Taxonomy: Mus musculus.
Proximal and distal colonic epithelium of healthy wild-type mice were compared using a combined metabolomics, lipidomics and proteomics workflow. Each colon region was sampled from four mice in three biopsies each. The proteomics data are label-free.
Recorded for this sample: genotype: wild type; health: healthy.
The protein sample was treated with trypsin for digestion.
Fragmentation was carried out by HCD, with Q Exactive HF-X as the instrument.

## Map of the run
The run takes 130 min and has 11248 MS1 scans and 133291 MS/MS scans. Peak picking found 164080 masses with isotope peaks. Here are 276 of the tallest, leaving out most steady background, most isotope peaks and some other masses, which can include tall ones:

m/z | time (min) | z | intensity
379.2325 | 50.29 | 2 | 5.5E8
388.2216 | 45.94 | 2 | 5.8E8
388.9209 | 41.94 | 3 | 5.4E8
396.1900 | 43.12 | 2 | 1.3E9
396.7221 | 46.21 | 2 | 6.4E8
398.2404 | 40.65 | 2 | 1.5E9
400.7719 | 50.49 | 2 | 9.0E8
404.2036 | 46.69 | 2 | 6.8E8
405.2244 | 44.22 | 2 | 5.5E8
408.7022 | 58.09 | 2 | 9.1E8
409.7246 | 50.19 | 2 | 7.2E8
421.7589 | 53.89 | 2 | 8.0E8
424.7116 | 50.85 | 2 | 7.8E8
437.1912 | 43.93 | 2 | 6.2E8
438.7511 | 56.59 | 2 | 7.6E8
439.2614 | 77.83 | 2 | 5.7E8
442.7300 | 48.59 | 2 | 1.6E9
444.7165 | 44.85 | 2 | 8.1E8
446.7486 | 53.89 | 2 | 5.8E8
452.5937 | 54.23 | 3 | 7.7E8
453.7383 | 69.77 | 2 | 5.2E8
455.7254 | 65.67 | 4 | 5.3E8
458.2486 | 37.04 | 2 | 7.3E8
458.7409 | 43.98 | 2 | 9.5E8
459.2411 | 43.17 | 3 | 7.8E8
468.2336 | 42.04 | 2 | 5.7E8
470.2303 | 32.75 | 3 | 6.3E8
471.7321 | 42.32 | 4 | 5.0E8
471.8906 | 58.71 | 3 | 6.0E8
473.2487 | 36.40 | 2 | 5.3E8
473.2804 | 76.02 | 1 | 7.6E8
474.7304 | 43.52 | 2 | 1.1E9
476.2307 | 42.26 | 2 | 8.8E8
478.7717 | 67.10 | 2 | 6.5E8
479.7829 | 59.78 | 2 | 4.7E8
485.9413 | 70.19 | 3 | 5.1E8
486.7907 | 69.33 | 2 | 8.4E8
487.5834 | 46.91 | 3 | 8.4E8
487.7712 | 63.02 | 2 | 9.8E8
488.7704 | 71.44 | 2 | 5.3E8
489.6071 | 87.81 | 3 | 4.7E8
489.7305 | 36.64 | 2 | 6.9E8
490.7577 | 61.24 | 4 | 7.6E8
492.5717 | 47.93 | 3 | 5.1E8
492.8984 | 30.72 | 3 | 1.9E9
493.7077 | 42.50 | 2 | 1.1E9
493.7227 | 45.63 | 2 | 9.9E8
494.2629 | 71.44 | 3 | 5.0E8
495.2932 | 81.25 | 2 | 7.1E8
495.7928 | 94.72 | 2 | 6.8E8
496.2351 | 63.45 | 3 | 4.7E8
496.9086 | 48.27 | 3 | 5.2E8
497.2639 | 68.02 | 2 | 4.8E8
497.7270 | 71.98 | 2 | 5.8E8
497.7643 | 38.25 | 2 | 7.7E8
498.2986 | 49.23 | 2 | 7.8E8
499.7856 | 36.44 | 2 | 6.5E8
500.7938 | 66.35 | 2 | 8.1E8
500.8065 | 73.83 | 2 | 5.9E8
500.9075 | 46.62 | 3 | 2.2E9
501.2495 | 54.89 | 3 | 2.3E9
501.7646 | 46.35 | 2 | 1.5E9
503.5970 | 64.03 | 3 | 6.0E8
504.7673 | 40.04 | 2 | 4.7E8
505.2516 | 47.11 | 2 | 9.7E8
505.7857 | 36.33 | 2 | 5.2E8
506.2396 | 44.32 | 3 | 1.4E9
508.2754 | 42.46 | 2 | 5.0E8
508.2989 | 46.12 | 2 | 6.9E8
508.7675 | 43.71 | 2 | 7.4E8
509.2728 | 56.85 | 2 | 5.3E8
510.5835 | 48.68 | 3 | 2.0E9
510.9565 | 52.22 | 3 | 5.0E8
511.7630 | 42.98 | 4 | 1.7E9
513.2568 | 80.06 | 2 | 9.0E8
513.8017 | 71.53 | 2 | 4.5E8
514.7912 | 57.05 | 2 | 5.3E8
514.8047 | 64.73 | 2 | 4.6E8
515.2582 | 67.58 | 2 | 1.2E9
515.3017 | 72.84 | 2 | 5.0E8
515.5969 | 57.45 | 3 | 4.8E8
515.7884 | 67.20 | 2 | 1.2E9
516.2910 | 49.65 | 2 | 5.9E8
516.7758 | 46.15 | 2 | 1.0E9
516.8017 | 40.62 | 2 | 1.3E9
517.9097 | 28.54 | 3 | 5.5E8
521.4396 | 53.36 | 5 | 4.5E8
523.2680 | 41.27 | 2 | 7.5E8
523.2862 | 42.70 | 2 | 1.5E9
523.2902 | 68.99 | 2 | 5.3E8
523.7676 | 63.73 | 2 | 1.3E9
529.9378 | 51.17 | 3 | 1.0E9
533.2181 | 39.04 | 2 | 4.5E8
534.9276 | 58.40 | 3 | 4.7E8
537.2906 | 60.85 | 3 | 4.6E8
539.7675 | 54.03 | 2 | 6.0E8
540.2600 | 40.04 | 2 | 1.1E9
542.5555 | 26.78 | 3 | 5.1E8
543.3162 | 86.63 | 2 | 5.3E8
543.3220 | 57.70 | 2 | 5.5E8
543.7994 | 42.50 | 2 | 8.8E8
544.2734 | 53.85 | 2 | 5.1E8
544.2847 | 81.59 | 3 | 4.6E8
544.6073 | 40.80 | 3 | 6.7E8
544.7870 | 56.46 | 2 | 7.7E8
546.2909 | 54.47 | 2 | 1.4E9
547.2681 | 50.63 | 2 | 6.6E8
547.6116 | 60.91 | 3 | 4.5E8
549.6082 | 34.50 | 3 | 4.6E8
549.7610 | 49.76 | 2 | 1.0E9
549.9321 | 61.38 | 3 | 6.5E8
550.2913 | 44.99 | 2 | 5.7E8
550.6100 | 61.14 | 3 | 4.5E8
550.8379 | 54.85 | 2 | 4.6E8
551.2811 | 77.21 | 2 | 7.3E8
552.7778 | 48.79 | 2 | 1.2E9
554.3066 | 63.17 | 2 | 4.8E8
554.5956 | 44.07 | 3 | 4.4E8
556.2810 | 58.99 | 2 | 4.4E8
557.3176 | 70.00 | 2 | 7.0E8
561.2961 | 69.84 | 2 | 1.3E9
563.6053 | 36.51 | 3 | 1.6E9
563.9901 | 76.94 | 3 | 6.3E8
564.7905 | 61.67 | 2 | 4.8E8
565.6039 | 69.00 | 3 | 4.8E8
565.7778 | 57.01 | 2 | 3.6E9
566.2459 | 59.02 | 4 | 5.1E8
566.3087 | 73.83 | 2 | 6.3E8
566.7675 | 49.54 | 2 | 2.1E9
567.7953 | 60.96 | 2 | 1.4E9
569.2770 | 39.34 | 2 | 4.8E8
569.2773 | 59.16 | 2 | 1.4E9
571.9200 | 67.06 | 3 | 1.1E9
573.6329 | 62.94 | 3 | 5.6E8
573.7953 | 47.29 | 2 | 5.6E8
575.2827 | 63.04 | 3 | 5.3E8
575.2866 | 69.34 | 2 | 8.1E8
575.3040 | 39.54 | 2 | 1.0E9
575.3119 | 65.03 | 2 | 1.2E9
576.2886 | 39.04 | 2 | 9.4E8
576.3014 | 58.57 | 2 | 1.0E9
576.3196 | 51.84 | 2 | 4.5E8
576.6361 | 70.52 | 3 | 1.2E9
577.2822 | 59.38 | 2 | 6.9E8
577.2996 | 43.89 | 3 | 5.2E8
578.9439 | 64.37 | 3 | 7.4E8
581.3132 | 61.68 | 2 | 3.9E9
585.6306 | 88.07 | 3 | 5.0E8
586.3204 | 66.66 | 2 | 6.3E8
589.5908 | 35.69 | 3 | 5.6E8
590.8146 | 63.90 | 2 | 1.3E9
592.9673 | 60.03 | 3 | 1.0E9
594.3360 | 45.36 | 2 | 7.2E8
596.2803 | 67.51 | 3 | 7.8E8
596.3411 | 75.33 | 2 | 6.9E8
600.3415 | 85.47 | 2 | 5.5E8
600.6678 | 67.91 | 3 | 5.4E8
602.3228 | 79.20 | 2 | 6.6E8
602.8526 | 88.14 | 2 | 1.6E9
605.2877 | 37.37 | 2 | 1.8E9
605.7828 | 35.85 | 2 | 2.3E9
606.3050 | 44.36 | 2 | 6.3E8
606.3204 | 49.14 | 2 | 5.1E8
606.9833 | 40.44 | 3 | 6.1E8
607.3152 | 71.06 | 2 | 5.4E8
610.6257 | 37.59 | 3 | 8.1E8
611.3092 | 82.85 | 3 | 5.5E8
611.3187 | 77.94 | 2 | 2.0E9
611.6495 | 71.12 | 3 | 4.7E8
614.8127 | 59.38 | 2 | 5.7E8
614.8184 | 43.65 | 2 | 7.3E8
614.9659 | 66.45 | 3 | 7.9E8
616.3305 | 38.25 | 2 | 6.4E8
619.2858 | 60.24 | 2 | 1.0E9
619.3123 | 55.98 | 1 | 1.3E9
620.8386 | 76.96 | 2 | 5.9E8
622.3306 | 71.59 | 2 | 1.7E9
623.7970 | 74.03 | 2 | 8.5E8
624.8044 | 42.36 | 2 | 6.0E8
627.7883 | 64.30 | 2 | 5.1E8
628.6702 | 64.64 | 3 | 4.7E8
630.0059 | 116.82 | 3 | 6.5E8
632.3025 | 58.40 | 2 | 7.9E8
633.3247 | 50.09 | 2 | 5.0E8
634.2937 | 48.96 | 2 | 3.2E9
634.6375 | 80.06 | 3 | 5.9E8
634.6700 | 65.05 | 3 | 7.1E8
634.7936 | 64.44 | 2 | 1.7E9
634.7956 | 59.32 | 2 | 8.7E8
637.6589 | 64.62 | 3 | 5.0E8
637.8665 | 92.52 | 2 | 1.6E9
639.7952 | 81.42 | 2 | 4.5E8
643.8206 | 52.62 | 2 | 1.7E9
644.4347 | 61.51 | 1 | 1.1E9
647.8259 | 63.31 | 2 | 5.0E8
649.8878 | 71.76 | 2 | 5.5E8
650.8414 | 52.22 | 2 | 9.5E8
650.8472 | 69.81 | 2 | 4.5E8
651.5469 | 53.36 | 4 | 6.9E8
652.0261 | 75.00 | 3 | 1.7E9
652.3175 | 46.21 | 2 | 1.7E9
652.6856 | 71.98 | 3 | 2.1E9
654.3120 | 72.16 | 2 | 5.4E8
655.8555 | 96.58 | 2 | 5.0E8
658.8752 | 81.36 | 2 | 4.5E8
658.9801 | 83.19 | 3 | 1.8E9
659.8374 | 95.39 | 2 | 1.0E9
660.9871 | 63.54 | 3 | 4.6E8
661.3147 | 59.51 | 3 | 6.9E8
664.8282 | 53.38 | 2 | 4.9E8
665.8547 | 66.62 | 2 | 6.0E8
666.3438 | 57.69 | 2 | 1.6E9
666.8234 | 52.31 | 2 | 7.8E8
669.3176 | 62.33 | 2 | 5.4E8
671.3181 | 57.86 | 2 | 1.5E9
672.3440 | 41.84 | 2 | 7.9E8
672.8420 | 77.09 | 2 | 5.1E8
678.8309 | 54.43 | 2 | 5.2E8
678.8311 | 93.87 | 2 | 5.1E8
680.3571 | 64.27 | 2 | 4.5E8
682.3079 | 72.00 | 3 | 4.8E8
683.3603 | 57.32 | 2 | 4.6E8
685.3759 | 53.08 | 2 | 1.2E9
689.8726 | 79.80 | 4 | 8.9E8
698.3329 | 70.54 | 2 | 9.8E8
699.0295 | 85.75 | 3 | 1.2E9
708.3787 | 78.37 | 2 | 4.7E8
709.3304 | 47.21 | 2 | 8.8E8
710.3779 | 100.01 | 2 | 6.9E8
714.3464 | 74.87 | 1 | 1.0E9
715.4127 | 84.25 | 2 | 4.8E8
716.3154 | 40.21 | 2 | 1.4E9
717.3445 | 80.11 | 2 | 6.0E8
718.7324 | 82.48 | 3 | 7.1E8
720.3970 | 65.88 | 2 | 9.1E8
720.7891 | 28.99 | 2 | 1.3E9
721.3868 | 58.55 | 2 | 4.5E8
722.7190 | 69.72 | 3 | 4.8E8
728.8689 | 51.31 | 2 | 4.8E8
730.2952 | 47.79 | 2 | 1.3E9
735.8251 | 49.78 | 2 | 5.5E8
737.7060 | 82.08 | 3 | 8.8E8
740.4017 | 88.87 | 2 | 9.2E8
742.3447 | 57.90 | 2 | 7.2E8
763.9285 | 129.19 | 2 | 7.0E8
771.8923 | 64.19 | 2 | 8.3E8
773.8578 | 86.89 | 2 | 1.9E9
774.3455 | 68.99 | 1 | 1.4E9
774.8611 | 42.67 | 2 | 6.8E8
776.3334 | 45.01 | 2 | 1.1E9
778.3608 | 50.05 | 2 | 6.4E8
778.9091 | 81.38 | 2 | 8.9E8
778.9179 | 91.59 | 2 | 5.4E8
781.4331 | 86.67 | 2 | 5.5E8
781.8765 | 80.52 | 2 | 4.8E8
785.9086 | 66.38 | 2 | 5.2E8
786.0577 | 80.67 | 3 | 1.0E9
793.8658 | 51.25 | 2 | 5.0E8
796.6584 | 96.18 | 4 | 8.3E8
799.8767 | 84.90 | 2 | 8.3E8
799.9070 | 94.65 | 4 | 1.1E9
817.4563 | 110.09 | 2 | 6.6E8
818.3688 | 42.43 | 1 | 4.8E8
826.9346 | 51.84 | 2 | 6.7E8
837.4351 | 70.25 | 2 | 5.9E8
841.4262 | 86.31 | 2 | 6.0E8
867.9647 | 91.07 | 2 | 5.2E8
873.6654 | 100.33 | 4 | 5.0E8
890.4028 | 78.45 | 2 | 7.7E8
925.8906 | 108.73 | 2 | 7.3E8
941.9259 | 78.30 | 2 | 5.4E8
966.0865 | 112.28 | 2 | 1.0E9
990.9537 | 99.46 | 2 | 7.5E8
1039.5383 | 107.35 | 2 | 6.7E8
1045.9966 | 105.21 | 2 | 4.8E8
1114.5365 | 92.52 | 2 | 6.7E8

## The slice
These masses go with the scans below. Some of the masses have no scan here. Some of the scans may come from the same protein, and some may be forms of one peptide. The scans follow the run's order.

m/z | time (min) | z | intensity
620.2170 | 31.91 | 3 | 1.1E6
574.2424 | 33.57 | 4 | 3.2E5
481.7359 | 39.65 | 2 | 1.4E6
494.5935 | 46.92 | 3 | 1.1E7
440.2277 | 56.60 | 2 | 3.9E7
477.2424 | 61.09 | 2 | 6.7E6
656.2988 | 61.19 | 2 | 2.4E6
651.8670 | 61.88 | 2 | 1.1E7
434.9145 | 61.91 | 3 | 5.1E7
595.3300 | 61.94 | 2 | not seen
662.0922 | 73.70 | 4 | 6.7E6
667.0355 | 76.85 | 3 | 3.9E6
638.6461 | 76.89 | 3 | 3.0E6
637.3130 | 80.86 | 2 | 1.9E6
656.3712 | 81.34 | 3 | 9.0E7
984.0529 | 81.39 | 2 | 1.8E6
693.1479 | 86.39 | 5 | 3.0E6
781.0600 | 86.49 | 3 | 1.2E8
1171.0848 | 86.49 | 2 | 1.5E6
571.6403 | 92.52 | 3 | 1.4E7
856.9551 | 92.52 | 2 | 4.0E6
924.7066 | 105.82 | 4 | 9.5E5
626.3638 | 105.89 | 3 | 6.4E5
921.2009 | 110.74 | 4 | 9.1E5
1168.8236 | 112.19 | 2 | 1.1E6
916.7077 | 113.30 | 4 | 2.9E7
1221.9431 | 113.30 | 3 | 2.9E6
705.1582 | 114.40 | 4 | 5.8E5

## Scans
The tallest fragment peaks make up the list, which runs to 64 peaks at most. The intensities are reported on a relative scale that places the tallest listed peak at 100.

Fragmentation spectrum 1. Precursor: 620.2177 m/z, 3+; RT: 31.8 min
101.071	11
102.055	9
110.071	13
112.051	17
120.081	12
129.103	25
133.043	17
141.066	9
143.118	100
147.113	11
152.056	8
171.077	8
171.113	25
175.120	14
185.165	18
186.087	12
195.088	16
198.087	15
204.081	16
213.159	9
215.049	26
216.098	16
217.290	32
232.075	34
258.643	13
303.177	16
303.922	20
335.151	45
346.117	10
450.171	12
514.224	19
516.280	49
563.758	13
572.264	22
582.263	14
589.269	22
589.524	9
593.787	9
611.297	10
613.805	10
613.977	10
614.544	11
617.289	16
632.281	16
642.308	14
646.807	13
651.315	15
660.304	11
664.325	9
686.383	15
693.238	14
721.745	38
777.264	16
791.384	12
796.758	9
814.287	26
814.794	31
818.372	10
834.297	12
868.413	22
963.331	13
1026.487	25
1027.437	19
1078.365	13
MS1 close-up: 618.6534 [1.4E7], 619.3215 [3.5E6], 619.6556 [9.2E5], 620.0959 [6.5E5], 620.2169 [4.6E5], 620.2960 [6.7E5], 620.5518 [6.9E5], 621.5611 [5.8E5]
Identified fragments: 101.071 -> imm. Q | 102.055 -> imm. E | 110.071 -> imm. H | 120.081 -> imm. F | 133.043 -> imm. C(cam) | 175.120 -> y1 | 204.081 -> a2 | 232.075 -> b2 | 335.151 -> y2 | 346.117 -> int C(cam)GQ | 450.171 -> y3 | 614.544 -> parent-NH3+++ | 693.238 -> y10++ | 721.745 -> y11++ | 777.264 -> y12-NH3++ | 814.287 -> y13++ | 814.794 -> y13++ iso1 | 834.297 -> y6 | 963.331 -> y7 | 1078.365 -> y8
Rank 1: AC(cam)GQGFC(cam)DEC(cam)SHDC(cam)R
How sure: confident

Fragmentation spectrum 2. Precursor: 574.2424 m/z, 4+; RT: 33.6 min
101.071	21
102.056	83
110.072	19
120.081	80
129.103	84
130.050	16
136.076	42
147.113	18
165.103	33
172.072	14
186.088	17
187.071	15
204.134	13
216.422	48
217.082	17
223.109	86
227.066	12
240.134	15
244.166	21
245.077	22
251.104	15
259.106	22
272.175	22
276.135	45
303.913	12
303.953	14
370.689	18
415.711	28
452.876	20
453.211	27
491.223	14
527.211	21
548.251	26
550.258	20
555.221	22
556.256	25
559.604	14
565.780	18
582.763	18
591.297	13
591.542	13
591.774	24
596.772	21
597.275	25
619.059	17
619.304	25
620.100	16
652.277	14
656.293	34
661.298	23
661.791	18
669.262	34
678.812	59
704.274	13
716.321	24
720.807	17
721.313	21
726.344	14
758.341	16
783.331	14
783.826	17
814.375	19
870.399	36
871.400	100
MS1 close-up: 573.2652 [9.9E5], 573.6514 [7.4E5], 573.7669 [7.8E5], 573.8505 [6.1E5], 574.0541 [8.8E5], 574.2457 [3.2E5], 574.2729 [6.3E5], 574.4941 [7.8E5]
Identified fragments: 101.071 -> imm. Q | 102.056 -> imm. E | 110.072 -> imm. H | 129.103 -> y1-H2O | 147.113 -> y1 | 244.166 -> y2 | 272.175 -> a2 | 548.251 -> b10++ | 555.221 -> y5 | 582.763 -> b11-H2O++ | 591.774 -> b11++ | 656.293 -> b12++ | 669.262 -> y6 | 720.807 -> b13++ | 721.313 -> b13++ iso1
Rank 1: WLHSGRGDDASEEGQNGSS(ph)PK
How sure: leaning
Other possibilities: WLHSGRGDDASEEGQNGS(ph)SPK [doubtful]
The site of the modification is ambiguous.

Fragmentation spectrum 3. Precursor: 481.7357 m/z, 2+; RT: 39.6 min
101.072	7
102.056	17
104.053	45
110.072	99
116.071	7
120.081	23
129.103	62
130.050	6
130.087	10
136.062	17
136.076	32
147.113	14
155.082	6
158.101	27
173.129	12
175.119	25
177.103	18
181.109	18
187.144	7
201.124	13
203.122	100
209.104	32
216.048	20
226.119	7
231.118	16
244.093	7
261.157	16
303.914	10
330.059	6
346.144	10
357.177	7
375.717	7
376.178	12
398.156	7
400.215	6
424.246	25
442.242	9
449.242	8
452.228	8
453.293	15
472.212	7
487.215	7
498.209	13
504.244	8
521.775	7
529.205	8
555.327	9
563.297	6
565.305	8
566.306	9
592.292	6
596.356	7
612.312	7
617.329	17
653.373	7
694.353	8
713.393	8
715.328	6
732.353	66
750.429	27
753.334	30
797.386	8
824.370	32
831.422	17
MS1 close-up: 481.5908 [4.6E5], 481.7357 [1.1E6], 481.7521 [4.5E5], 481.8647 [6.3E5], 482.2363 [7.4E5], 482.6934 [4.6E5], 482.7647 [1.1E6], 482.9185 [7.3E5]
Identified fragments: 101.072 -> imm. Q | 104.053 -> imm. M | 129.103 -> y1-H2O | 130.087 -> y1-NH3 | 147.113 -> y1 | 203.122 -> a2 | 231.118 -> b2 | 261.157 -> y2 | 346.144 -> b3 | 357.177 -> int DLQ | 487.215 -> y4-NH3 | 504.244 -> y4 | 617.329 -> y5 | 715.328 -> y6-NH3 | 732.353 -> y6 | 831.422 -> y7
Rank 1: MVDLQN(deam)NK
How sure: fairly confident
Other possibilities: MVDLQNN(deam)K [doubtful]
The site of the modification is ambiguous.

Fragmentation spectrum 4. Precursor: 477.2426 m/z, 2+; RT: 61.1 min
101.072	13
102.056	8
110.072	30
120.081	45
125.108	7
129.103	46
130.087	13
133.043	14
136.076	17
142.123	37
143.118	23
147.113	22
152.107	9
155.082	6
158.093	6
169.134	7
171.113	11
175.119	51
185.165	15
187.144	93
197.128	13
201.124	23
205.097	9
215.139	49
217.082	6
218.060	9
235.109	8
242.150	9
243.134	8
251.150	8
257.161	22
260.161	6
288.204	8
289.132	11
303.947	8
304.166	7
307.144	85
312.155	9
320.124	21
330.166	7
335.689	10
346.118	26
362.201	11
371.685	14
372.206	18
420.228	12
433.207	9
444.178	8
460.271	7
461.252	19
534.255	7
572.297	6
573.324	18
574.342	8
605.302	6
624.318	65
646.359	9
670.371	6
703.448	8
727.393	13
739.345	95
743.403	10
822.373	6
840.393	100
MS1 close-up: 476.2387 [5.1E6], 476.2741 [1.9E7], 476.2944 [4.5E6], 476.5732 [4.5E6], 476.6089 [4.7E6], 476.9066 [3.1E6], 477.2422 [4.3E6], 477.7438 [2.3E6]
Identified fragments: 120.081 -> imm. F | 129.103 -> y1-H2O | 130.087 -> y1-NH3 | 133.043 -> imm. C(cam) | 143.118 -> int GL-CO | 147.113 -> y1 | 171.113 -> int GL | 187.144 -> a2 | 197.128 -> b2-H2O | 205.097 -> int FG | 215.139 -> b2 | 217.082 -> int TD | 289.132 -> y2-H2O | 307.144 -> y2 | 312.155 -> b3-H2O | 320.124 -> int DFG | 330.166 -> b3 | 420.228 -> y3 | 433.207 -> int DFGL | 534.255 -> b5 | 624.318 -> y5 | 739.345 -> y6 | 840.393 -> y7
Rank 1: ITDFGLC(cam)K
How sure: fairly confident

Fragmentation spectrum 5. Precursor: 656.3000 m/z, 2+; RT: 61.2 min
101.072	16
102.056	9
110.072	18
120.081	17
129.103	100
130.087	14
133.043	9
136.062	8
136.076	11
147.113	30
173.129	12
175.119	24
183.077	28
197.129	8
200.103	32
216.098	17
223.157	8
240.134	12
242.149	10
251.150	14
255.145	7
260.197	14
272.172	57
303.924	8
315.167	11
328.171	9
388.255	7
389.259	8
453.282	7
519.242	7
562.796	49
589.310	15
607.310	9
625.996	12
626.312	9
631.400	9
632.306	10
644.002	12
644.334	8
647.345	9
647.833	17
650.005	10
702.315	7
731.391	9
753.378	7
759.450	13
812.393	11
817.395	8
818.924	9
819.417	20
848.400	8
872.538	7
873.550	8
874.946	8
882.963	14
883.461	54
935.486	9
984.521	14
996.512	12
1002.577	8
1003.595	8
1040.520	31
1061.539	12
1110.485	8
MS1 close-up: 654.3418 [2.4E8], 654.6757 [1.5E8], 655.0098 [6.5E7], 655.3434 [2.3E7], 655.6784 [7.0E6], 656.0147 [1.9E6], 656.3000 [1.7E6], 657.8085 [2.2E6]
Identified fragments: 102.056 -> imm. E | 120.081 -> imm. F | 129.103 -> y1-H2O | 130.087 -> y1-NH3 | 133.043 -> a1 | 147.113 -> y1 | 519.242 -> y5 | 731.391 -> y7 | 935.486 -> y9
Rank 1: C(cam)SEGFVLAEDGK
How sure: fairly confident

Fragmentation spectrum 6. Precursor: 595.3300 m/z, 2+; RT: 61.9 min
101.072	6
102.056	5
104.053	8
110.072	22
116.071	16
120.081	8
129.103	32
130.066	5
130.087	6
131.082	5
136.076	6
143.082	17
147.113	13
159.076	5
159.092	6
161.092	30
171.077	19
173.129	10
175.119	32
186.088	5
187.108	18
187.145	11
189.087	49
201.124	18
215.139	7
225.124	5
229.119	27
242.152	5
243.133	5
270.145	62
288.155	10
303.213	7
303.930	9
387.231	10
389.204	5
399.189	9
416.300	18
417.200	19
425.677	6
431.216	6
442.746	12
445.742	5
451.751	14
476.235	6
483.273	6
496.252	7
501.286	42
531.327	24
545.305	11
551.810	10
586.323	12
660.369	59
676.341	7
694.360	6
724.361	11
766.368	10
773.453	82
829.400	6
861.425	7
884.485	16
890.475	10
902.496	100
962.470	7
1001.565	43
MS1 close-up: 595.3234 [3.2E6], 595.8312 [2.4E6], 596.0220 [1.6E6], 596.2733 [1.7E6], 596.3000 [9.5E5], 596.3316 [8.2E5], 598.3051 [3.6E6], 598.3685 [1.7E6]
Identified fragments: 102.056 -> imm. E | 161.092 -> a2 | 171.077 -> b2-H2O | 173.129 -> int TV-CO | 175.119 -> y1 | 189.087 -> b2 | 201.124 -> int TV | 215.139 -> int EL-CO | 225.124 -> int EL-H2O | 229.119 -> int VE | 243.133 -> int EL | 270.145 -> b3-H2O | 288.155 -> b3 | 303.213 -> y2 | 387.231 -> y6++ | 389.204 -> a4 | 399.189 -> b4-H2O | 416.300 -> y3 | 417.200 -> b4 | 442.746 -> y7-H2O++ | 451.751 -> y7++ | 501.286 -> y8++ | 531.327 -> y4 | 551.810 -> y9++ | 586.323 -> parent-H2O++ | 660.369 -> y5 | 773.453 -> y6 | 884.485 -> y7-H2O | 902.496 -> y7 | 1001.565 -> y8
Rank 1: STVELEDLKR
How sure: fairly confident

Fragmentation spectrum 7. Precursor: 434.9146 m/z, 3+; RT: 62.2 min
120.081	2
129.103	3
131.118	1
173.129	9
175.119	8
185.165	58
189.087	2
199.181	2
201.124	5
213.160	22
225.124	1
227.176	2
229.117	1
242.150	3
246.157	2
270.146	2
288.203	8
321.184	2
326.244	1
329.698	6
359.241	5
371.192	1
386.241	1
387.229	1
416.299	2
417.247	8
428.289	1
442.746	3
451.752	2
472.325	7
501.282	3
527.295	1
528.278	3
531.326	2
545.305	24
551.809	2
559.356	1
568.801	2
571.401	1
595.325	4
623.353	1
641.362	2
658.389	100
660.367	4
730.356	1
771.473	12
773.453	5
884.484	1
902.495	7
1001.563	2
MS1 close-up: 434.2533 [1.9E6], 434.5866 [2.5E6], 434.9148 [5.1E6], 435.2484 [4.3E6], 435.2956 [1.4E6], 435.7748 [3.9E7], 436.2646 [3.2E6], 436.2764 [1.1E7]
Against scan 6, the neutral mass is about 113.08 Da heavier. Recurring here: scan 6's y5, y6, y6++, y7, y7++, y8, y8++ and y9++.
Identified fragments: 173.129 -> a2 | 175.119 -> y1 | 201.124 -> b2 | 387.229 -> y6++ | 416.299 -> y3 | 442.746 -> y7-H2O++ | 451.752 -> y7++ | 501.282 -> y8++ | 531.326 -> y4 | 551.809 -> y9++ | 595.325 -> y10++ | 660.367 -> y5 | 773.453 -> y6 | 884.484 -> y7-H2O | 902.495 -> y7 | 1001.563 -> y8
Rank 1: ISTVELEDLKR
How sure: confident
Probably mixed in: VILQELR [z=2] - 213.160 -> b2 | 288.203 -> y2 | 326.244 -> b3 | 417.247 -> y3 | 545.305 -> y4 | 658.389 -> y5 | 771.473 -> y6

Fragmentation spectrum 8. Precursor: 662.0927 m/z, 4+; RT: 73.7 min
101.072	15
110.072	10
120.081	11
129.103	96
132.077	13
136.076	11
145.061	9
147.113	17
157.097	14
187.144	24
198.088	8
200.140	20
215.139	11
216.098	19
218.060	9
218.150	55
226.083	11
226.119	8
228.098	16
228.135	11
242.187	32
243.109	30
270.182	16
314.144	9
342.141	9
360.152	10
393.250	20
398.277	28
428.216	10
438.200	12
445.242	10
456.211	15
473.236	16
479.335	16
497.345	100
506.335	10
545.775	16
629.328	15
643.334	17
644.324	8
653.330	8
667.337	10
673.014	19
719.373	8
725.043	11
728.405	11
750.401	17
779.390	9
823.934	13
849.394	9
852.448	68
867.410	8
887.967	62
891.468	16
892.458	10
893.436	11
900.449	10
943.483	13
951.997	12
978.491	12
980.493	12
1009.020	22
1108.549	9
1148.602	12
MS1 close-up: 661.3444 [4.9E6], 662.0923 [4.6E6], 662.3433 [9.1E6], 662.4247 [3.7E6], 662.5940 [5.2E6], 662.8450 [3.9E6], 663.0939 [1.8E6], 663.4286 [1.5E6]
Identified fragments: 101.072 -> imm. Q | 110.072 -> imm. H | 120.081 -> imm. F | 129.103 -> y1-H2O | 136.076 -> imm. Y | 145.061 -> b2 | 147.113 -> y1 | 157.097 -> int GV | 187.144 -> int TL-CO | 198.088 -> int TN-H2O | 200.140 -> y2-H2O | 215.139 -> int TL | 216.098 -> int TN | 218.150 -> y2 | 228.098 -> b3-H2O | 228.135 -> int NL | 243.109 -> int NQ | 270.182 -> int LGV | 314.144 -> int NQA | 342.141 -> b4-H2O | 360.152 -> b4 | 445.242 -> a5 | 456.211 -> b5-NH3 | 473.236 -> b5 | 629.328 -> b7 | 643.334 -> y12++ | 673.014 -> y19+++ | 725.043 -> y21+++ | 728.405 -> y7 | 750.401 -> y14++ | 823.934 -> y15++ | 852.448 -> y16++ | 887.967 -> y17++ | 891.468 -> y8 | 943.483 -> y18-NH3++ | 951.997 -> y18++ | 1009.020 -> y19++ | 1148.602 -> y11
Rank 1: GSTNLGVNQAGFTLHSAVYAARPDAK
How sure: confident

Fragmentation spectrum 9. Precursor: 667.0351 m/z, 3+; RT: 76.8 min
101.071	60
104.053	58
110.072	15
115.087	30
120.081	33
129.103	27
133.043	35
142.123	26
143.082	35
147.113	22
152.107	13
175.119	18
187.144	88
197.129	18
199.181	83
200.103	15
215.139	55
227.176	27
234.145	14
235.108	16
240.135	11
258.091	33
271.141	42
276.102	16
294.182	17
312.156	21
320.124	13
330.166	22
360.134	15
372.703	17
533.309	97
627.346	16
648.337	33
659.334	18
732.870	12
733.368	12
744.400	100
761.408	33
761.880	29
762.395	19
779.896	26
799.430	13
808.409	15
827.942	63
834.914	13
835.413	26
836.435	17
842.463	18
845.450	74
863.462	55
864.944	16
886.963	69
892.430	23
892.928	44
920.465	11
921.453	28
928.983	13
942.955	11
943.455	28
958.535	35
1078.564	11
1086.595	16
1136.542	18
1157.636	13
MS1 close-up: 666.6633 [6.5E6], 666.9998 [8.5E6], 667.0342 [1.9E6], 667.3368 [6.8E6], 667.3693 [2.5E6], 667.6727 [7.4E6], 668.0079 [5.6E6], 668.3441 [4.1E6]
Identified fragments: 101.071 -> imm. Q | 129.103 -> y1-H2O | 147.113 -> y1 | 199.181 -> a2 | 227.176 -> b2 | 779.896 -> y12++ | 836.435 -> y13++ | 842.463 -> y7 | 886.963 -> y14++ | 1157.636 -> b9
Rank 1: LITINQQW(diox)KPVEELQK
How sure: doubtful

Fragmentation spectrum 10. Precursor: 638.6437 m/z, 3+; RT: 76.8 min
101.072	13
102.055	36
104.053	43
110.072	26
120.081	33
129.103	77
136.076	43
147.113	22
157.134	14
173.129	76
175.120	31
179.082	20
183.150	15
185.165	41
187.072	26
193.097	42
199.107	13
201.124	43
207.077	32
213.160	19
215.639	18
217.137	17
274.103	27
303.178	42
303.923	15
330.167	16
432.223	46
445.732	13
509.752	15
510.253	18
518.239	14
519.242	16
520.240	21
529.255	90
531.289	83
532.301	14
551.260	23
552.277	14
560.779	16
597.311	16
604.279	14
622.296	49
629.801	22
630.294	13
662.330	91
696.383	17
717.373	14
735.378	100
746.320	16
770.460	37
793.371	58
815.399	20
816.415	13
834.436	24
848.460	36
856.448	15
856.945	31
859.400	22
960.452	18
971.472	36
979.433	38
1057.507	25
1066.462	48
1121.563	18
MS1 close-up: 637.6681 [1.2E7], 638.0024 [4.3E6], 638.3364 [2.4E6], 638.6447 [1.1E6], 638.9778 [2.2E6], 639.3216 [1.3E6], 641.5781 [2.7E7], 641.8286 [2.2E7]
Identified fragments: 101.072 -> imm. Q | 102.055 -> a1 | 104.053 -> imm. M | 110.072 -> imm. H | 173.129 -> int LS-CO | 175.120 -> y1 | 187.072 -> b2 | 201.124 -> int LS | 274.103 -> int SGE | 303.178 -> y2 | 432.223 -> y3 | 531.289 -> y4 | 551.260 -> b5 | 552.277 -> b11-H2O++ | 604.279 -> b6-H2O | 622.296 -> b6 | 662.330 -> y5 | 717.373 -> b7-H2O | 735.378 -> b7 | 793.371 -> y6 | 848.460 -> b8 | 979.433 -> y8 | 1066.462 -> y9 | 1121.563 -> b11
Rank 1: EGHQVALLSGEMMVEQR
How sure: confident
Probably mixed in: GYPTIC(cam)YFEK [z=2] - 147.113 -> y1 | 746.320 -> y5 | 859.400 -> y6 | 960.452 -> y7 | 1057.507 -> y8

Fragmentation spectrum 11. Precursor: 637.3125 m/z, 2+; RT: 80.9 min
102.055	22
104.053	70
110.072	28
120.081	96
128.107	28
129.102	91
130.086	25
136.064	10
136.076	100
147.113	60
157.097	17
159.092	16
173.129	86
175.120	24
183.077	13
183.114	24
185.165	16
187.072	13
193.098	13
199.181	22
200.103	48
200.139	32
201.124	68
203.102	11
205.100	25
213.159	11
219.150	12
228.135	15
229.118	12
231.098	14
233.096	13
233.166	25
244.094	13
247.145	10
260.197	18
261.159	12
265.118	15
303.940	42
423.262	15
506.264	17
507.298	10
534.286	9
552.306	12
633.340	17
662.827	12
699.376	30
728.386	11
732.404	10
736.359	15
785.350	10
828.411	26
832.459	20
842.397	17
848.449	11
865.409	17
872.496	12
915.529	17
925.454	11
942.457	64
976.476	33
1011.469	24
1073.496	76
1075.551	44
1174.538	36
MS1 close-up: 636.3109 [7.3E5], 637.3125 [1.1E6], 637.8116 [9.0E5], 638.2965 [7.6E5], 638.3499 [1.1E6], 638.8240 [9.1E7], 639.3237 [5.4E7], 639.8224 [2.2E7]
Identified fragments: 102.055 -> imm. E | 104.053 -> imm. M | 120.081 -> imm. F | 129.102 -> y1-H2O | 130.086 -> y1-NH3 | 136.076 -> imm. Y | 147.113 -> y1 | 173.129 -> a2 | 183.114 -> b2-H2O | 201.124 -> b2 | 205.100 -> int TM-CO | 233.096 -> int TM | 244.094 -> int NE | 260.197 -> y2 | 423.262 -> y3 | 534.286 -> y4-H2O | 552.306 -> y4 | 699.376 -> y5 | 828.411 -> y6 | 942.457 -> y7 | 1073.496 -> y8 | 1174.538 -> y9
Rank 1: VTMNEFEYLK
How sure: confident

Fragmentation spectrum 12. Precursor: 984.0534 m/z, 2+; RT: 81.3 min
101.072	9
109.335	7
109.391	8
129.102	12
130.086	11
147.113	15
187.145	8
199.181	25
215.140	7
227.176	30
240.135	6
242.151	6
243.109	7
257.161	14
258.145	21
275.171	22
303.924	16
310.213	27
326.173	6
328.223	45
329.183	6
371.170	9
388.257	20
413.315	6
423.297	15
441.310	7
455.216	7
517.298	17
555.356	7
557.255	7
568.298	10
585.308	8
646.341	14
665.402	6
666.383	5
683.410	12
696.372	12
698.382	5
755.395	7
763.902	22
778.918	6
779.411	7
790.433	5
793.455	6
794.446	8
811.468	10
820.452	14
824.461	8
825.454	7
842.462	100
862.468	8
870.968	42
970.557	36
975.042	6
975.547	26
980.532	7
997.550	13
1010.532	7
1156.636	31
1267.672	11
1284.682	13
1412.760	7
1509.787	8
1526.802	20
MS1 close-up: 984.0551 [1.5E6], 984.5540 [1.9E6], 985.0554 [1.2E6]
Identified fragments: 101.072 -> imm. Q | 129.102 -> y1-H2O | 130.086 -> y1-NH3 | 147.113 -> y1 | 187.145 -> int IT-CO | 199.181 -> a2 | 215.140 -> int IT | 227.176 -> b2 | 242.151 -> int LQ | 243.109 -> int NQ | 257.161 -> y2-H2O | 258.145 -> y2-NH3 | 275.171 -> y2 | 310.213 -> b3-H2O | 326.173 -> int PVE | 328.223 -> b3 | 329.183 -> int TIN | 371.170 -> int NQQ | 388.257 -> y3 | 413.315 -> a4 | 423.297 -> b4-H2O | 441.310 -> b4 | 455.216 -> int PVEE | 517.298 -> y4 | 555.356 -> b5 | 568.298 -> int PVEEL | 646.341 -> y5 | 665.402 -> b6-H2O | 666.383 -> b6-NH3 | 683.410 -> b6 | 755.395 -> y12-NH3++ | 763.902 -> y12++ | 790.433 -> b13++ | 793.455 -> b7-H2O | 794.446 -> b7-NH3 | 811.468 -> b7 | 820.452 -> y13++ | 842.462 -> y7 | 870.968 -> y14++ | 970.557 -> y8 | 975.042 -> parent-H2O++ | 975.547 -> parent-NH3++ | 997.550 -> b8 | 1156.636 -> y9 | 1267.672 -> y10-NH3 | 1412.760 -> y11 | 1526.802 -> y12
Rank 1: LITINQQWKPVEELQK
How sure: confident

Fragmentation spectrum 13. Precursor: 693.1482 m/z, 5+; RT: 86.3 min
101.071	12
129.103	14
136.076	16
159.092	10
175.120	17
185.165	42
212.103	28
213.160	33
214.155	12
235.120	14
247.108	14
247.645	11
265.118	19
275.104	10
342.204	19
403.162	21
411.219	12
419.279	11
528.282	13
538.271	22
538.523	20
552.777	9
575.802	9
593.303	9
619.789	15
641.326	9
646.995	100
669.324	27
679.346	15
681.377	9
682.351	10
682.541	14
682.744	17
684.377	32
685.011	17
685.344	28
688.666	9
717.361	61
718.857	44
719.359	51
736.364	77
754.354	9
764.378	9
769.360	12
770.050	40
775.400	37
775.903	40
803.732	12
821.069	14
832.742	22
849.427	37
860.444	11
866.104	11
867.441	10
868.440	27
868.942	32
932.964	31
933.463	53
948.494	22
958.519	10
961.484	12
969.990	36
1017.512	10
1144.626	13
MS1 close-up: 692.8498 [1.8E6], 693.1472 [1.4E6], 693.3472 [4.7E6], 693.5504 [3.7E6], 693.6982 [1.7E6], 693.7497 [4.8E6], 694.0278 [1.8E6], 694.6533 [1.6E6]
Identified fragments: 101.071 -> imm. Q | 136.076 -> imm. Y | 175.120 -> y1 | 185.165 -> int VI-CO | 212.103 -> int PN | 213.160 -> int VI | 235.120 -> int PH | 247.645 -> y3++ | 265.118 -> a2 | 275.104 -> b2-H2O | 403.162 -> b3-H2O | 528.282 -> int RELE | 575.802 -> y8++ | 646.995 -> y15+++ | 685.011 -> y16+++ | 685.344 -> y16+++ iso1 | 717.361 -> y17+++ | 736.364 -> y18+++ | 754.354 -> b6 | 770.050 -> y19+++ | 803.732 -> y20+++ | 832.742 -> y21+++ | 849.427 -> b7-H2O | 867.441 -> b7 | 948.494 -> b8-H2O | 961.484 -> y15-NH3++ | 969.990 -> y15++
Rank 1: EYQPHVIVSTTGPNPFNTLTDRELEEYRR
How sure: fairly confident

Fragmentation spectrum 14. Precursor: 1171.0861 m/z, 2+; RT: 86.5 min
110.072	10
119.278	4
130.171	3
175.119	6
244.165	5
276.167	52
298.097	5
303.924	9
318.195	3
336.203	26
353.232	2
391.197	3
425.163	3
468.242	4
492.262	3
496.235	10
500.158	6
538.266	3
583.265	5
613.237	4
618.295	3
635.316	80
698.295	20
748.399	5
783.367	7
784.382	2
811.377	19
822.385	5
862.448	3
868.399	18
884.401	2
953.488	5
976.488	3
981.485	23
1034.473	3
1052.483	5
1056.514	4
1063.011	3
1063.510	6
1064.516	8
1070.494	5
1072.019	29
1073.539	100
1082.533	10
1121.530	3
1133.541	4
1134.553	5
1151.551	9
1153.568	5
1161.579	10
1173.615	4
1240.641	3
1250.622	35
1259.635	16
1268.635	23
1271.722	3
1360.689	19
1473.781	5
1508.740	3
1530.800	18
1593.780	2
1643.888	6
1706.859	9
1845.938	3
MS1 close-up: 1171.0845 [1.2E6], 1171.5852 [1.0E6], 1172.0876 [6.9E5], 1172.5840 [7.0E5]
Identified fragments: 110.072 -> imm. H | 175.119 -> y1 | 276.167 -> y2 | 298.097 -> int HC(cam) | 318.195 -> b3-H2O | 336.203 -> b3 | 391.197 -> y3 | 468.242 -> a4 | 496.235 -> b4 | 500.158 -> int HC(cam)SD | 538.266 -> y4 | 583.265 -> b5 | 618.295 -> y5-NH3 | 635.316 -> y5 | 698.295 -> b6 | 748.399 -> y6 | 811.377 -> b7 | 862.448 -> y7 | 868.399 -> b8 | 953.488 -> a9 | 976.488 -> y8 | 981.485 -> b9 | 1056.514 -> y9-NH3 | 1063.011 -> y19-H2O++ | 1063.510 -> y19-NH3++ | 1064.516 -> b10-H2O | 1072.019 -> y19++ | 1073.539 -> y9 | 1082.533 -> b10 | 1151.551 -> b11-H2O | 1240.641 -> a12 | 1250.622 -> b12-H2O | 1259.635 -> y11 | 1268.635 -> b12 | 1360.689 -> y12 | 1473.781 -> y13 | 1530.800 -> y14 | 1593.780 -> b15 | 1643.888 -> y15 | 1706.859 -> b16 | 1845.938 -> y17
Rank 1: VVHC(cam)SDLGLTSVPNNIPFDTR
How sure: confident

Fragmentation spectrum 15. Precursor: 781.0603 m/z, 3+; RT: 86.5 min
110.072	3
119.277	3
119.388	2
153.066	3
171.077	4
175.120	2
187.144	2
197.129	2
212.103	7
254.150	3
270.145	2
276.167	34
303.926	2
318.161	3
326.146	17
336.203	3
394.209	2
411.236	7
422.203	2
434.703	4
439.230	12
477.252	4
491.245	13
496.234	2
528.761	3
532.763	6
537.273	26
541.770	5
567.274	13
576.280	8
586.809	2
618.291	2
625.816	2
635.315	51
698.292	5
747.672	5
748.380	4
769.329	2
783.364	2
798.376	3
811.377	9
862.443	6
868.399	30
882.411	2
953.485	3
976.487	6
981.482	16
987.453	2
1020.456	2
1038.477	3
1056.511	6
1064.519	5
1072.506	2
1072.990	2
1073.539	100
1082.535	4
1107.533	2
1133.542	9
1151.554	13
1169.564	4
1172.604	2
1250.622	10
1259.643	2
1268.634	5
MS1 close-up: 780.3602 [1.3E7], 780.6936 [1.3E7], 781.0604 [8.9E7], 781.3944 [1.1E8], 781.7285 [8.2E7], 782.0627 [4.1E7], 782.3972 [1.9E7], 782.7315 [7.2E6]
Same neutral mass as scan 14, in a different charge state and at about the same time. Recurring here: scan 14's b12, y1, y2, y5, y7, y8, y9 and y11.
Identified fragments: 110.072 -> imm. H | 175.120 -> y1 | 197.129 -> int VP | 212.103 -> int PN | 276.167 -> y2 | 318.161 -> y5++ | 326.146 -> int PNN | 336.203 -> b3 | 434.703 -> b8++ | 439.230 -> int PNNI | 491.245 -> b9++ | 496.234 -> b4 | 528.761 -> y9-NH3++ | 532.763 -> b10-H2O++ | 537.273 -> y9++ | 541.770 -> b10++ | 576.280 -> b11-H2O++ | 586.809 -> y10++ | 618.291 -> y5-NH3 | 625.816 -> b12-H2O++ | 635.315 -> y5 | 698.292 -> b6 | 811.377 -> b7 | 862.443 -> y7 | 868.399 -> b8 | 953.485 -> a9 | 976.487 -> y8 | 981.482 -> b9 | 1056.511 -> y9-NH3 | 1064.519 -> b10-H2O | 1073.539 -> y9 | 1082.535 -> b10 | 1151.554 -> b11-H2O | 1169.564 -> b11 | 1172.604 -> y10 | 1250.622 -> b12-H2O | 1259.643 -> y11 | 1268.634 -> b12
Rank 1: VVHC(cam)SDLGLTSVPNNIPFDTR
How sure: confident

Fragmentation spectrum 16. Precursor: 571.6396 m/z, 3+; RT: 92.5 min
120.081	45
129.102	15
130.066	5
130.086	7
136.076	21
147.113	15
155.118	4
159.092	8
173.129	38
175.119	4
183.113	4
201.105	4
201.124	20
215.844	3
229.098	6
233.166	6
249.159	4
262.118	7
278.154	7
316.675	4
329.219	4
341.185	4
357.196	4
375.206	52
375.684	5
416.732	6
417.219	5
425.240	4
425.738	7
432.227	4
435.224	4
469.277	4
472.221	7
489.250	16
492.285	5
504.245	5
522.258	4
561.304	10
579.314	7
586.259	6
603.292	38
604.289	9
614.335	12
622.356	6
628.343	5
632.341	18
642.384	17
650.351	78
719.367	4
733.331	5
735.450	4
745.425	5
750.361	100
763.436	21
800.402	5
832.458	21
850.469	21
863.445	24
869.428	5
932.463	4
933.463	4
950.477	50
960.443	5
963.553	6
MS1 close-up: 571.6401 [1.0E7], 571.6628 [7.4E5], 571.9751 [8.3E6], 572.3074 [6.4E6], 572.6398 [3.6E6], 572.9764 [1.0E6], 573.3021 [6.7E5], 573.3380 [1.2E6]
Identified fragments: 120.081 -> imm. F | 129.102 -> y1-H2O | 130.086 -> y1-NH3 | 136.076 -> imm. Y | 147.113 -> y1 | 173.129 -> int SL-CO | 183.113 -> int SL-H2O | 201.105 -> int PM-CO | 201.124 -> int SL | 229.098 -> int PM | 262.118 -> int FN | 278.154 -> y2 | 316.675 -> b6-H2O++ | 329.219 -> b3 | 357.196 -> y3-H2O | 375.206 -> y3 | 375.684 -> y6++ | 416.732 -> b8-H2O++ | 425.738 -> b8++ | 432.227 -> y7++ | 435.224 -> int LYSA | 472.221 -> y4-NH3 | 489.250 -> y4 | 492.285 -> b4 | 561.304 -> b5-H2O | 579.314 -> b5 | 603.292 -> y5 | 622.356 -> a6 | 632.341 -> b6-H2O | 650.351 -> b6 | 733.331 -> y6-NH3 | 745.425 -> b7-H2O | 750.361 -> y6 | 763.436 -> b7 | 832.458 -> b8-H2O | 850.469 -> b8 | 863.445 -> y7 | 932.463 -> y8-H2O | 933.463 -> y8-H2O iso1 | 950.477 -> y8 | 963.553 -> b9
Rank 1: KSLYSAISLFNNPMK
How sure: confident

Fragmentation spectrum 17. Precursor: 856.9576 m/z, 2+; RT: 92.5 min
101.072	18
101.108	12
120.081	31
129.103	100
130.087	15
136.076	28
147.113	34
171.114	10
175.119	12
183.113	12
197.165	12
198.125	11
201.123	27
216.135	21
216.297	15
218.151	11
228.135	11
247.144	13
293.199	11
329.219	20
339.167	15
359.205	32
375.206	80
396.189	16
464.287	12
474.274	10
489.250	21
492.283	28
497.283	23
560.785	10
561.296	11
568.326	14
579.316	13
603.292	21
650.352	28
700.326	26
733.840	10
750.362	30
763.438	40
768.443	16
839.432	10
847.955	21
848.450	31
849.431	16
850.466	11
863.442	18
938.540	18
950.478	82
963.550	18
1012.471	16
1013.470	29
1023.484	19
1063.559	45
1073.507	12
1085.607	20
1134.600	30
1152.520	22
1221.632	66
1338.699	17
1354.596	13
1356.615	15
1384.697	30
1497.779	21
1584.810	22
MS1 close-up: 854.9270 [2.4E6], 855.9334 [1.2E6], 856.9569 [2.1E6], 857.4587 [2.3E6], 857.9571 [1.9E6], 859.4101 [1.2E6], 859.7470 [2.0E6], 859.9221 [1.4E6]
The same neutral mass as scan 16, at another charge and at about the same time. Shared peaks include scan 16's b9, y1, y3, y4, y5, y6, y7 and y8.
Identified fragments: 101.108 -> a1 | 120.081 -> imm. F | 129.103 -> y1-H2O | 130.087 -> y1-NH3 | 136.076 -> imm. Y | 147.113 -> y1 | 183.113 -> int SL-H2O | 198.125 -> b2-H2O | 201.123 -> int SL | 216.135 -> b2 | 329.219 -> b3 | 375.206 -> y3 | 464.287 -> a4 | 474.274 -> b4-H2O | 489.250 -> y4 | 492.283 -> b4 | 579.316 -> b5 | 603.292 -> y5 | 650.352 -> b6 | 750.362 -> y6 | 763.438 -> b7 | 847.955 -> parent-H2O++ | 848.450 -> parent-NH3++ | 850.466 -> b8 | 863.442 -> y7 | 950.478 -> y8 | 963.550 -> b9 | 1063.559 -> y9 | 1134.600 -> y10 | 1221.632 -> y11 | 1338.699 -> b12 | 1384.697 -> y12 | 1497.779 -> y13 | 1584.810 -> y14
Rank 1: KSLYSAISLFNNPMK
How sure: confident

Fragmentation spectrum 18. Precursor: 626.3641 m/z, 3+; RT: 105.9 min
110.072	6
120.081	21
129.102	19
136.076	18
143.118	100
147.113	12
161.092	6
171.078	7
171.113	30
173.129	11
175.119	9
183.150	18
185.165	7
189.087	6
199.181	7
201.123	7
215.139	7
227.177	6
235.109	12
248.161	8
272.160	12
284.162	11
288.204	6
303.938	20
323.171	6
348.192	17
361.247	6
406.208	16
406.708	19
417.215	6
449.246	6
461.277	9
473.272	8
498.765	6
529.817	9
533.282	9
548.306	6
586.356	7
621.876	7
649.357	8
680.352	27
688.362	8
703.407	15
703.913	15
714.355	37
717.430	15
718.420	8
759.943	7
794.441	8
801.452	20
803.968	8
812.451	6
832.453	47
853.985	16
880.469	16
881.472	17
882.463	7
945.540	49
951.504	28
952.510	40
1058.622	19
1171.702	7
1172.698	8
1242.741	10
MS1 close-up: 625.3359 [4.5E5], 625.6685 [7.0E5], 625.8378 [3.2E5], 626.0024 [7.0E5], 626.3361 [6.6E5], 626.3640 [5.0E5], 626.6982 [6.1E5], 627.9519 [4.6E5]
Identified fragments: 129.102 -> y1-H2O | 136.076 -> imm. Y | 143.118 -> a2 | 147.113 -> y1 | 161.092 -> int TS-CO | 171.078 -> int TS-H2O | 171.113 -> b2 | 173.129 -> int SL-CO | 189.087 -> int TS | 199.181 -> int LI-CO | 201.123 -> int SL | 215.139 -> int LT | 227.177 -> int LI | 235.109 -> int YA | 248.161 -> y2 | 272.160 -> b3 | 348.192 -> int LYA | 361.247 -> y3 | 461.277 -> int LYAL | 473.272 -> y8++ | 529.817 -> y9++ | 586.356 -> y10++ | 621.876 -> y11++ | 688.362 -> b7-H2O | 703.407 -> y12++ | 703.913 -> y12++ iso1 | 717.430 -> y6 | 759.943 -> y13++ | 801.452 -> b8-H2O | 832.453 -> y7 | 853.985 -> y15++ | 945.540 -> y8 | 1058.622 -> y9 | 1171.702 -> y10 | 1172.698 -> y10 iso1 | 1242.741 -> y11
Rank 1: GLTSLYALILN(deam)NNKLTK
How sure: leaning
Other possibilities: GLTSLYALILNN(deam)NKLTK [doubtful]; GLTSLYALILNNN(deam)KLTK [doubtful]
The site of the modification is ambiguous.

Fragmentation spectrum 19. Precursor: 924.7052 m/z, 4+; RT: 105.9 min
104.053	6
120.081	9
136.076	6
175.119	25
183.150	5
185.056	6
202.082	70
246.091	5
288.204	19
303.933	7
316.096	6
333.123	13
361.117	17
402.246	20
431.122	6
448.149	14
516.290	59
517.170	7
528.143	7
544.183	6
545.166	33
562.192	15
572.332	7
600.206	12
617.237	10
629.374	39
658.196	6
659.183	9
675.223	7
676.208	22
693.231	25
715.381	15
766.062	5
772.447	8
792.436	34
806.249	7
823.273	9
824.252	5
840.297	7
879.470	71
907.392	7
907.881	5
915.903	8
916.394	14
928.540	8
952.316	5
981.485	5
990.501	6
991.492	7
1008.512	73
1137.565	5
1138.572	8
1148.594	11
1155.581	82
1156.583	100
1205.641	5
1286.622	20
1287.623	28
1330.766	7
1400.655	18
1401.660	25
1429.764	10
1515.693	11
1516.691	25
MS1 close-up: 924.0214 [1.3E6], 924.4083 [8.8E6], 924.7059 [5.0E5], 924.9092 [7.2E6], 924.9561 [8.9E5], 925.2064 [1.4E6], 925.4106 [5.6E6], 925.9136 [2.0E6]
Identified fragments: 104.053 -> imm. M | 120.081 -> imm. F | 175.119 -> y1 | 288.204 -> y2 | 572.332 -> y4 | 715.381 -> y13++ | 766.062 -> y21+++ | 772.447 -> y6 | 928.540 -> y8 | 981.485 -> b9 | 1148.594 -> y21++ | 1429.764 -> y13
Rank 1: GM(ox)NALHVLEM(ox)SANPLENNGIEPGAFEGVTVFHIR
How sure: tentative

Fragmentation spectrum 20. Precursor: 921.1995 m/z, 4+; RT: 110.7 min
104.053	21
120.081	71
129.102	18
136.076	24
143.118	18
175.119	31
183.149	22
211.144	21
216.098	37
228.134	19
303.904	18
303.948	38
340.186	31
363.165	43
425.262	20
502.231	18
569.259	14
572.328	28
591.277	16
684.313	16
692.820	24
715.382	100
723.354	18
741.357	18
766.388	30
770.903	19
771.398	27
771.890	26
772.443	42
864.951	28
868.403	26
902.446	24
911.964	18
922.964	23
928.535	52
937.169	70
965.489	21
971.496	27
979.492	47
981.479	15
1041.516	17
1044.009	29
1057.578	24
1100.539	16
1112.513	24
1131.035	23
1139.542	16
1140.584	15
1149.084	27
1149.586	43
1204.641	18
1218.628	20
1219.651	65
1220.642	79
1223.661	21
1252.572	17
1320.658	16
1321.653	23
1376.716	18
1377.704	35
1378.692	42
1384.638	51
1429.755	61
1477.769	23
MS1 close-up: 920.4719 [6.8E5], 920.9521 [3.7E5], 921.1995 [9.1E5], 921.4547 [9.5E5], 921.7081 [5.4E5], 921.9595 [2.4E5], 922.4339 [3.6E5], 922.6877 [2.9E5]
Identified fragments: 104.053 -> imm. M | 120.081 -> imm. F | 175.119 -> y1 | 183.149 -> int PL-CO | 211.144 -> int PL | 340.186 -> int PLE | 425.262 -> y3 | 502.231 -> int PGAFE | 569.259 -> int PLENN(deam) | 572.328 -> y4 | 591.277 -> b11-H2O++ | 684.313 -> b13-NH3++ | 692.820 -> b13++ | 715.382 -> y13++ | 723.354 -> b7 | 766.388 -> y21+++ | 770.903 -> y14-H2O++ | 771.398 -> y14-NH3++ | 772.443 -> y6 | 864.951 -> y16++ | 928.535 -> y8 | 965.489 -> b9 | 979.492 -> y18++ | 1044.009 -> y19++ | 1057.578 -> y9 | 1100.539 -> y20++ | 1112.513 -> b10 | 1149.084 -> y21++ | 1149.586 -> y21++ iso1 | 1204.641 -> y10 | 1252.572 -> b12-H2O | 1384.638 -> b13 | 1429.755 -> y13
Rank 1: GMNALHVLEM(ox)SANPLENN(deam)GIEPGAFEGVTVFHIR at M+1
How sure: leaning
Other possibilities: GMNALHVLEM(ox)SANPLEN(deam)NGIEPGAFEGVTVFHIR at M+1 [doubtful]

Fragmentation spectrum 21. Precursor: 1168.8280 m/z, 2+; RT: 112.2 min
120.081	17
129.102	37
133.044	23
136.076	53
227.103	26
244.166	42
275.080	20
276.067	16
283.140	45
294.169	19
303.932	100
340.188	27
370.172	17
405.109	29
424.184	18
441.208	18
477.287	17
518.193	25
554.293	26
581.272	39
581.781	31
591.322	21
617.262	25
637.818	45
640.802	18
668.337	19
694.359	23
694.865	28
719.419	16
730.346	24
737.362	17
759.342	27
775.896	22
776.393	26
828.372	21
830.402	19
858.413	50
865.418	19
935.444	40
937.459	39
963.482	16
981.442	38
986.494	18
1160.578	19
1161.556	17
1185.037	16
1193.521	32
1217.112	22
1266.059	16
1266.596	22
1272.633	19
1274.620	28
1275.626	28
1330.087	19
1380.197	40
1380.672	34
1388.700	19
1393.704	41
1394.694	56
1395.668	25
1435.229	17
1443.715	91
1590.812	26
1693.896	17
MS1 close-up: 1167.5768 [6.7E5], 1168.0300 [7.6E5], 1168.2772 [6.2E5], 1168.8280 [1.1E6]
Identified fragments: no assignments
Rank 1: unknown

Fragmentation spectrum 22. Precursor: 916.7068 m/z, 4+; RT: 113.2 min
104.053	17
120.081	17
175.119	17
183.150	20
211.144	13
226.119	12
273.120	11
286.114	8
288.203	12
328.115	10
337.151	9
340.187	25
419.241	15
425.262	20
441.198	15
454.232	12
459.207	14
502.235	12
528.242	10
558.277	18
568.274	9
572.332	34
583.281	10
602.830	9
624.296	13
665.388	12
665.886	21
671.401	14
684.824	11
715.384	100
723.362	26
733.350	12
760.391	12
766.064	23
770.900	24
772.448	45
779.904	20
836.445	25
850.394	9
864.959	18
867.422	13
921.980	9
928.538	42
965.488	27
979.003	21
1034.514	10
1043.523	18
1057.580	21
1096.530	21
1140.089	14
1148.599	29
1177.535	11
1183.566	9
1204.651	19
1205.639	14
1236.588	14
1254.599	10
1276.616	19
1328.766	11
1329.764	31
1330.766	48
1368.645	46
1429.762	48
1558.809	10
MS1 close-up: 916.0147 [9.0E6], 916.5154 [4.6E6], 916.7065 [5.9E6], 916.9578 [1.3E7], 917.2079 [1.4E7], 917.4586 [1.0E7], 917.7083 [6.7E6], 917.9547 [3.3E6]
Identified fragments: 104.053 -> imm. M | 120.081 -> imm. F | 175.119 -> y1 | 183.150 -> int PL-CO | 211.144 -> int PL | 226.119 -> int PGA | 273.120 -> int SAN | 286.114 -> int NNG | 288.203 -> y2 | 340.187 -> int PLE | 425.262 -> y3 | 454.232 -> int NPLE | 502.235 -> int PGAFE | 568.274 -> int PLENN | 572.332 -> y4 | 583.281 -> b11-H2O++ | 602.830 -> y10++ | 624.296 -> b6 | 671.401 -> y5 | 684.824 -> b13++ | 715.384 -> y13++ | 723.362 -> b7 | 733.350 -> b14++ | 766.064 -> y21+++ | 770.900 -> y14-H2O++ | 772.448 -> y6 | 779.904 -> y14++ | 836.445 -> b8 | 864.959 -> y16++ | 921.980 -> y17++ | 928.538 -> y8 | 965.488 -> b9 | 979.003 -> y18++ | 1034.514 -> y19-H2O++ | 1043.523 -> y19++ | 1057.580 -> y9 | 1096.530 -> b10 | 1148.599 -> y21++ | 1183.566 -> b11 | 1204.651 -> y10 | 1236.588 -> b12-H2O | 1254.599 -> b12 | 1368.645 -> b13 | 1429.762 -> y13 | 1558.809 -> y14
Rank 1: GMNALHVLEMSANPLENNGIEPGAFEGVTVFHIR
How sure: confident

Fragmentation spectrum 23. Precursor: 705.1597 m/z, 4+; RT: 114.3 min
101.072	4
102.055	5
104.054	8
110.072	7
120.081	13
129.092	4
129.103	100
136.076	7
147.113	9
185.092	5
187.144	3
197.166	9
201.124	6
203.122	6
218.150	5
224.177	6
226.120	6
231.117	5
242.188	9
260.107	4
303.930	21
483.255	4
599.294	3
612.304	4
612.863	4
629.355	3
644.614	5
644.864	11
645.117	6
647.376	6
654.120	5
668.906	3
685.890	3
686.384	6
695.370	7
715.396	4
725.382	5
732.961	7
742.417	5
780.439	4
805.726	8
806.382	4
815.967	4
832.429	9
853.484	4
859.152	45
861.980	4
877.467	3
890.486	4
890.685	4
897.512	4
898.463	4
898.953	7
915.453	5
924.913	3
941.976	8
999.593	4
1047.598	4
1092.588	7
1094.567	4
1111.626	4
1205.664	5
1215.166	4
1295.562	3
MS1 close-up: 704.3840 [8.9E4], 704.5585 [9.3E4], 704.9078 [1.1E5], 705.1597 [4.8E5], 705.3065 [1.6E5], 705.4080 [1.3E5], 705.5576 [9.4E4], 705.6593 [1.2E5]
Identified fragments: 101.072 -> imm. Q | 102.055 -> imm. E | 110.072 -> imm. H | 120.081 -> imm. F | 129.103 -> y1-H2O | 136.076 -> imm. Y | 147.113 -> y1 | 201.124 -> y2-NH3 | 218.150 -> y2 | 224.177 -> b2-H2O | 242.188 -> b2 | 483.255 -> int PSGLQ | 629.355 -> b11++ | 644.614 -> y22++++ | 644.864 -> y22++++ iso1 | 645.117 -> y22++++ iso2 | 695.370 -> y6 | 715.396 -> y12-NH3++ | 780.439 -> y13++ | 832.429 -> y7 | 853.484 -> b8 | 859.152 -> y22+++ | 861.980 -> y14++ | 1092.588 -> y9 | 1205.664 -> y10
Rank 1: KIPSGLQELKYLQIIFLHYNSIAK at M+1
How sure: fairly confident

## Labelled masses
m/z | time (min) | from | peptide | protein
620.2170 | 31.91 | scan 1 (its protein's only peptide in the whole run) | AC(cam)GQGFC(cam)DEC(cam)SHDC(cam)R | Zfyve1 (rests on one peptide)
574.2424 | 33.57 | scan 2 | WLHSGRGDDASEEGQNGSS(ph)PK (site uncertain) | Add1
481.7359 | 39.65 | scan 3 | MVDLQN(deam)NK (site uncertain) | Aspn
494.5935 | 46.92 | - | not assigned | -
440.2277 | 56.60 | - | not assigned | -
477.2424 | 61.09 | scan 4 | ITDFGLC(cam)K | Akt1 (or a close relative)
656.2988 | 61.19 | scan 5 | C(cam)SEGFVLAEDGK | Matn2
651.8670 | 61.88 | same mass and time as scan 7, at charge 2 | ISTVELEDLKR | Aspn
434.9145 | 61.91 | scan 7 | ISTVELEDLKR | Aspn
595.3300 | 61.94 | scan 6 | STVELEDLKR | Aspn
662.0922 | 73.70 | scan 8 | GSTNLGVNQAGFTLHSAVYAARPDAK | Add1
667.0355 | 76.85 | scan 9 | LITINQQW(diox)KPVEELQK (only a guess) | Nmes1, if the peptide is right
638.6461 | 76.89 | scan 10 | EGHQVALLSGEMMVEQR | Ddx19a
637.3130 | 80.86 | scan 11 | VTMNEFEYLK | Akt1
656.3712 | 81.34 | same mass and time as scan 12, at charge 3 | LITINQQWKPVEELQK | Nmes1
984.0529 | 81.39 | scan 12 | LITINQQWKPVEELQK | Nmes1
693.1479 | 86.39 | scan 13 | EYQPHVIVSTTGPNPFNTLTDRELEEYRR | Add1
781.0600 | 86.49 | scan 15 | VVHC(cam)SDLGLTSVPNNIPFDTR | Aspn
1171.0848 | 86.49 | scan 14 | VVHC(cam)SDLGLTSVPNNIPFDTR | Aspn
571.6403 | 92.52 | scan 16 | KSLYSAISLFNNPMK | Aspn
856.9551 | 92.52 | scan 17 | KSLYSAISLFNNPMK | Aspn
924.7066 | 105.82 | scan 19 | GM(ox)NALHVLEM(ox)SANPLENNGIEPGAFEGVTVFHIR (uncertain) | Aspn, if the peptide is right
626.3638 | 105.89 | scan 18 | GLTSLYALILN(deam)NNKLTK (site uncertain) | Aspn
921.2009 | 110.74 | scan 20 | GMNALHVLEM(ox)SANPLENN(deam)GIEPGAFEGVTVFHIR at M+1 (uncertain) | Aspn
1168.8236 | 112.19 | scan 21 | not assigned | -
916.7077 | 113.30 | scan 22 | GMNALHVLEMSANPLENNGIEPGAFEGVTVFHIR | Aspn
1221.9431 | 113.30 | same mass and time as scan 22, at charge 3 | GMNALHVLEMSANPLENNGIEPGAFEGVTVFHIR | Aspn
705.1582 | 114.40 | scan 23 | KIPSGLQELKYLQIIFLHYNSIAK at M+1 | Aspn

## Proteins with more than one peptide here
- Scans 2, 8 and 13: 3 peptides of Alpha-adducin (Add1, Q9QYC0). These scans cover residues 210-235, 447-467 and 549-577 of its 735 residues.
- Scans 3, 6, 7, 14, 15, 16, 17, 18, 20, 22 and 23: 8 peptides of Asporin (Aspn, Q99MQ4). These scans cover residues 78-106, 117-133, 186-219, 246-256, 296-319 and 334-348 of its 373 residues. Scan 19 may belong here too.
- Scans 4 and 11: 2 peptides of RAC-alpha serine/threonine-protein kinase (Akt1, P31750). These scans cover residues 145-154 and 290-297 of its 480 residues. 1 of the peptides could also come from a close relative.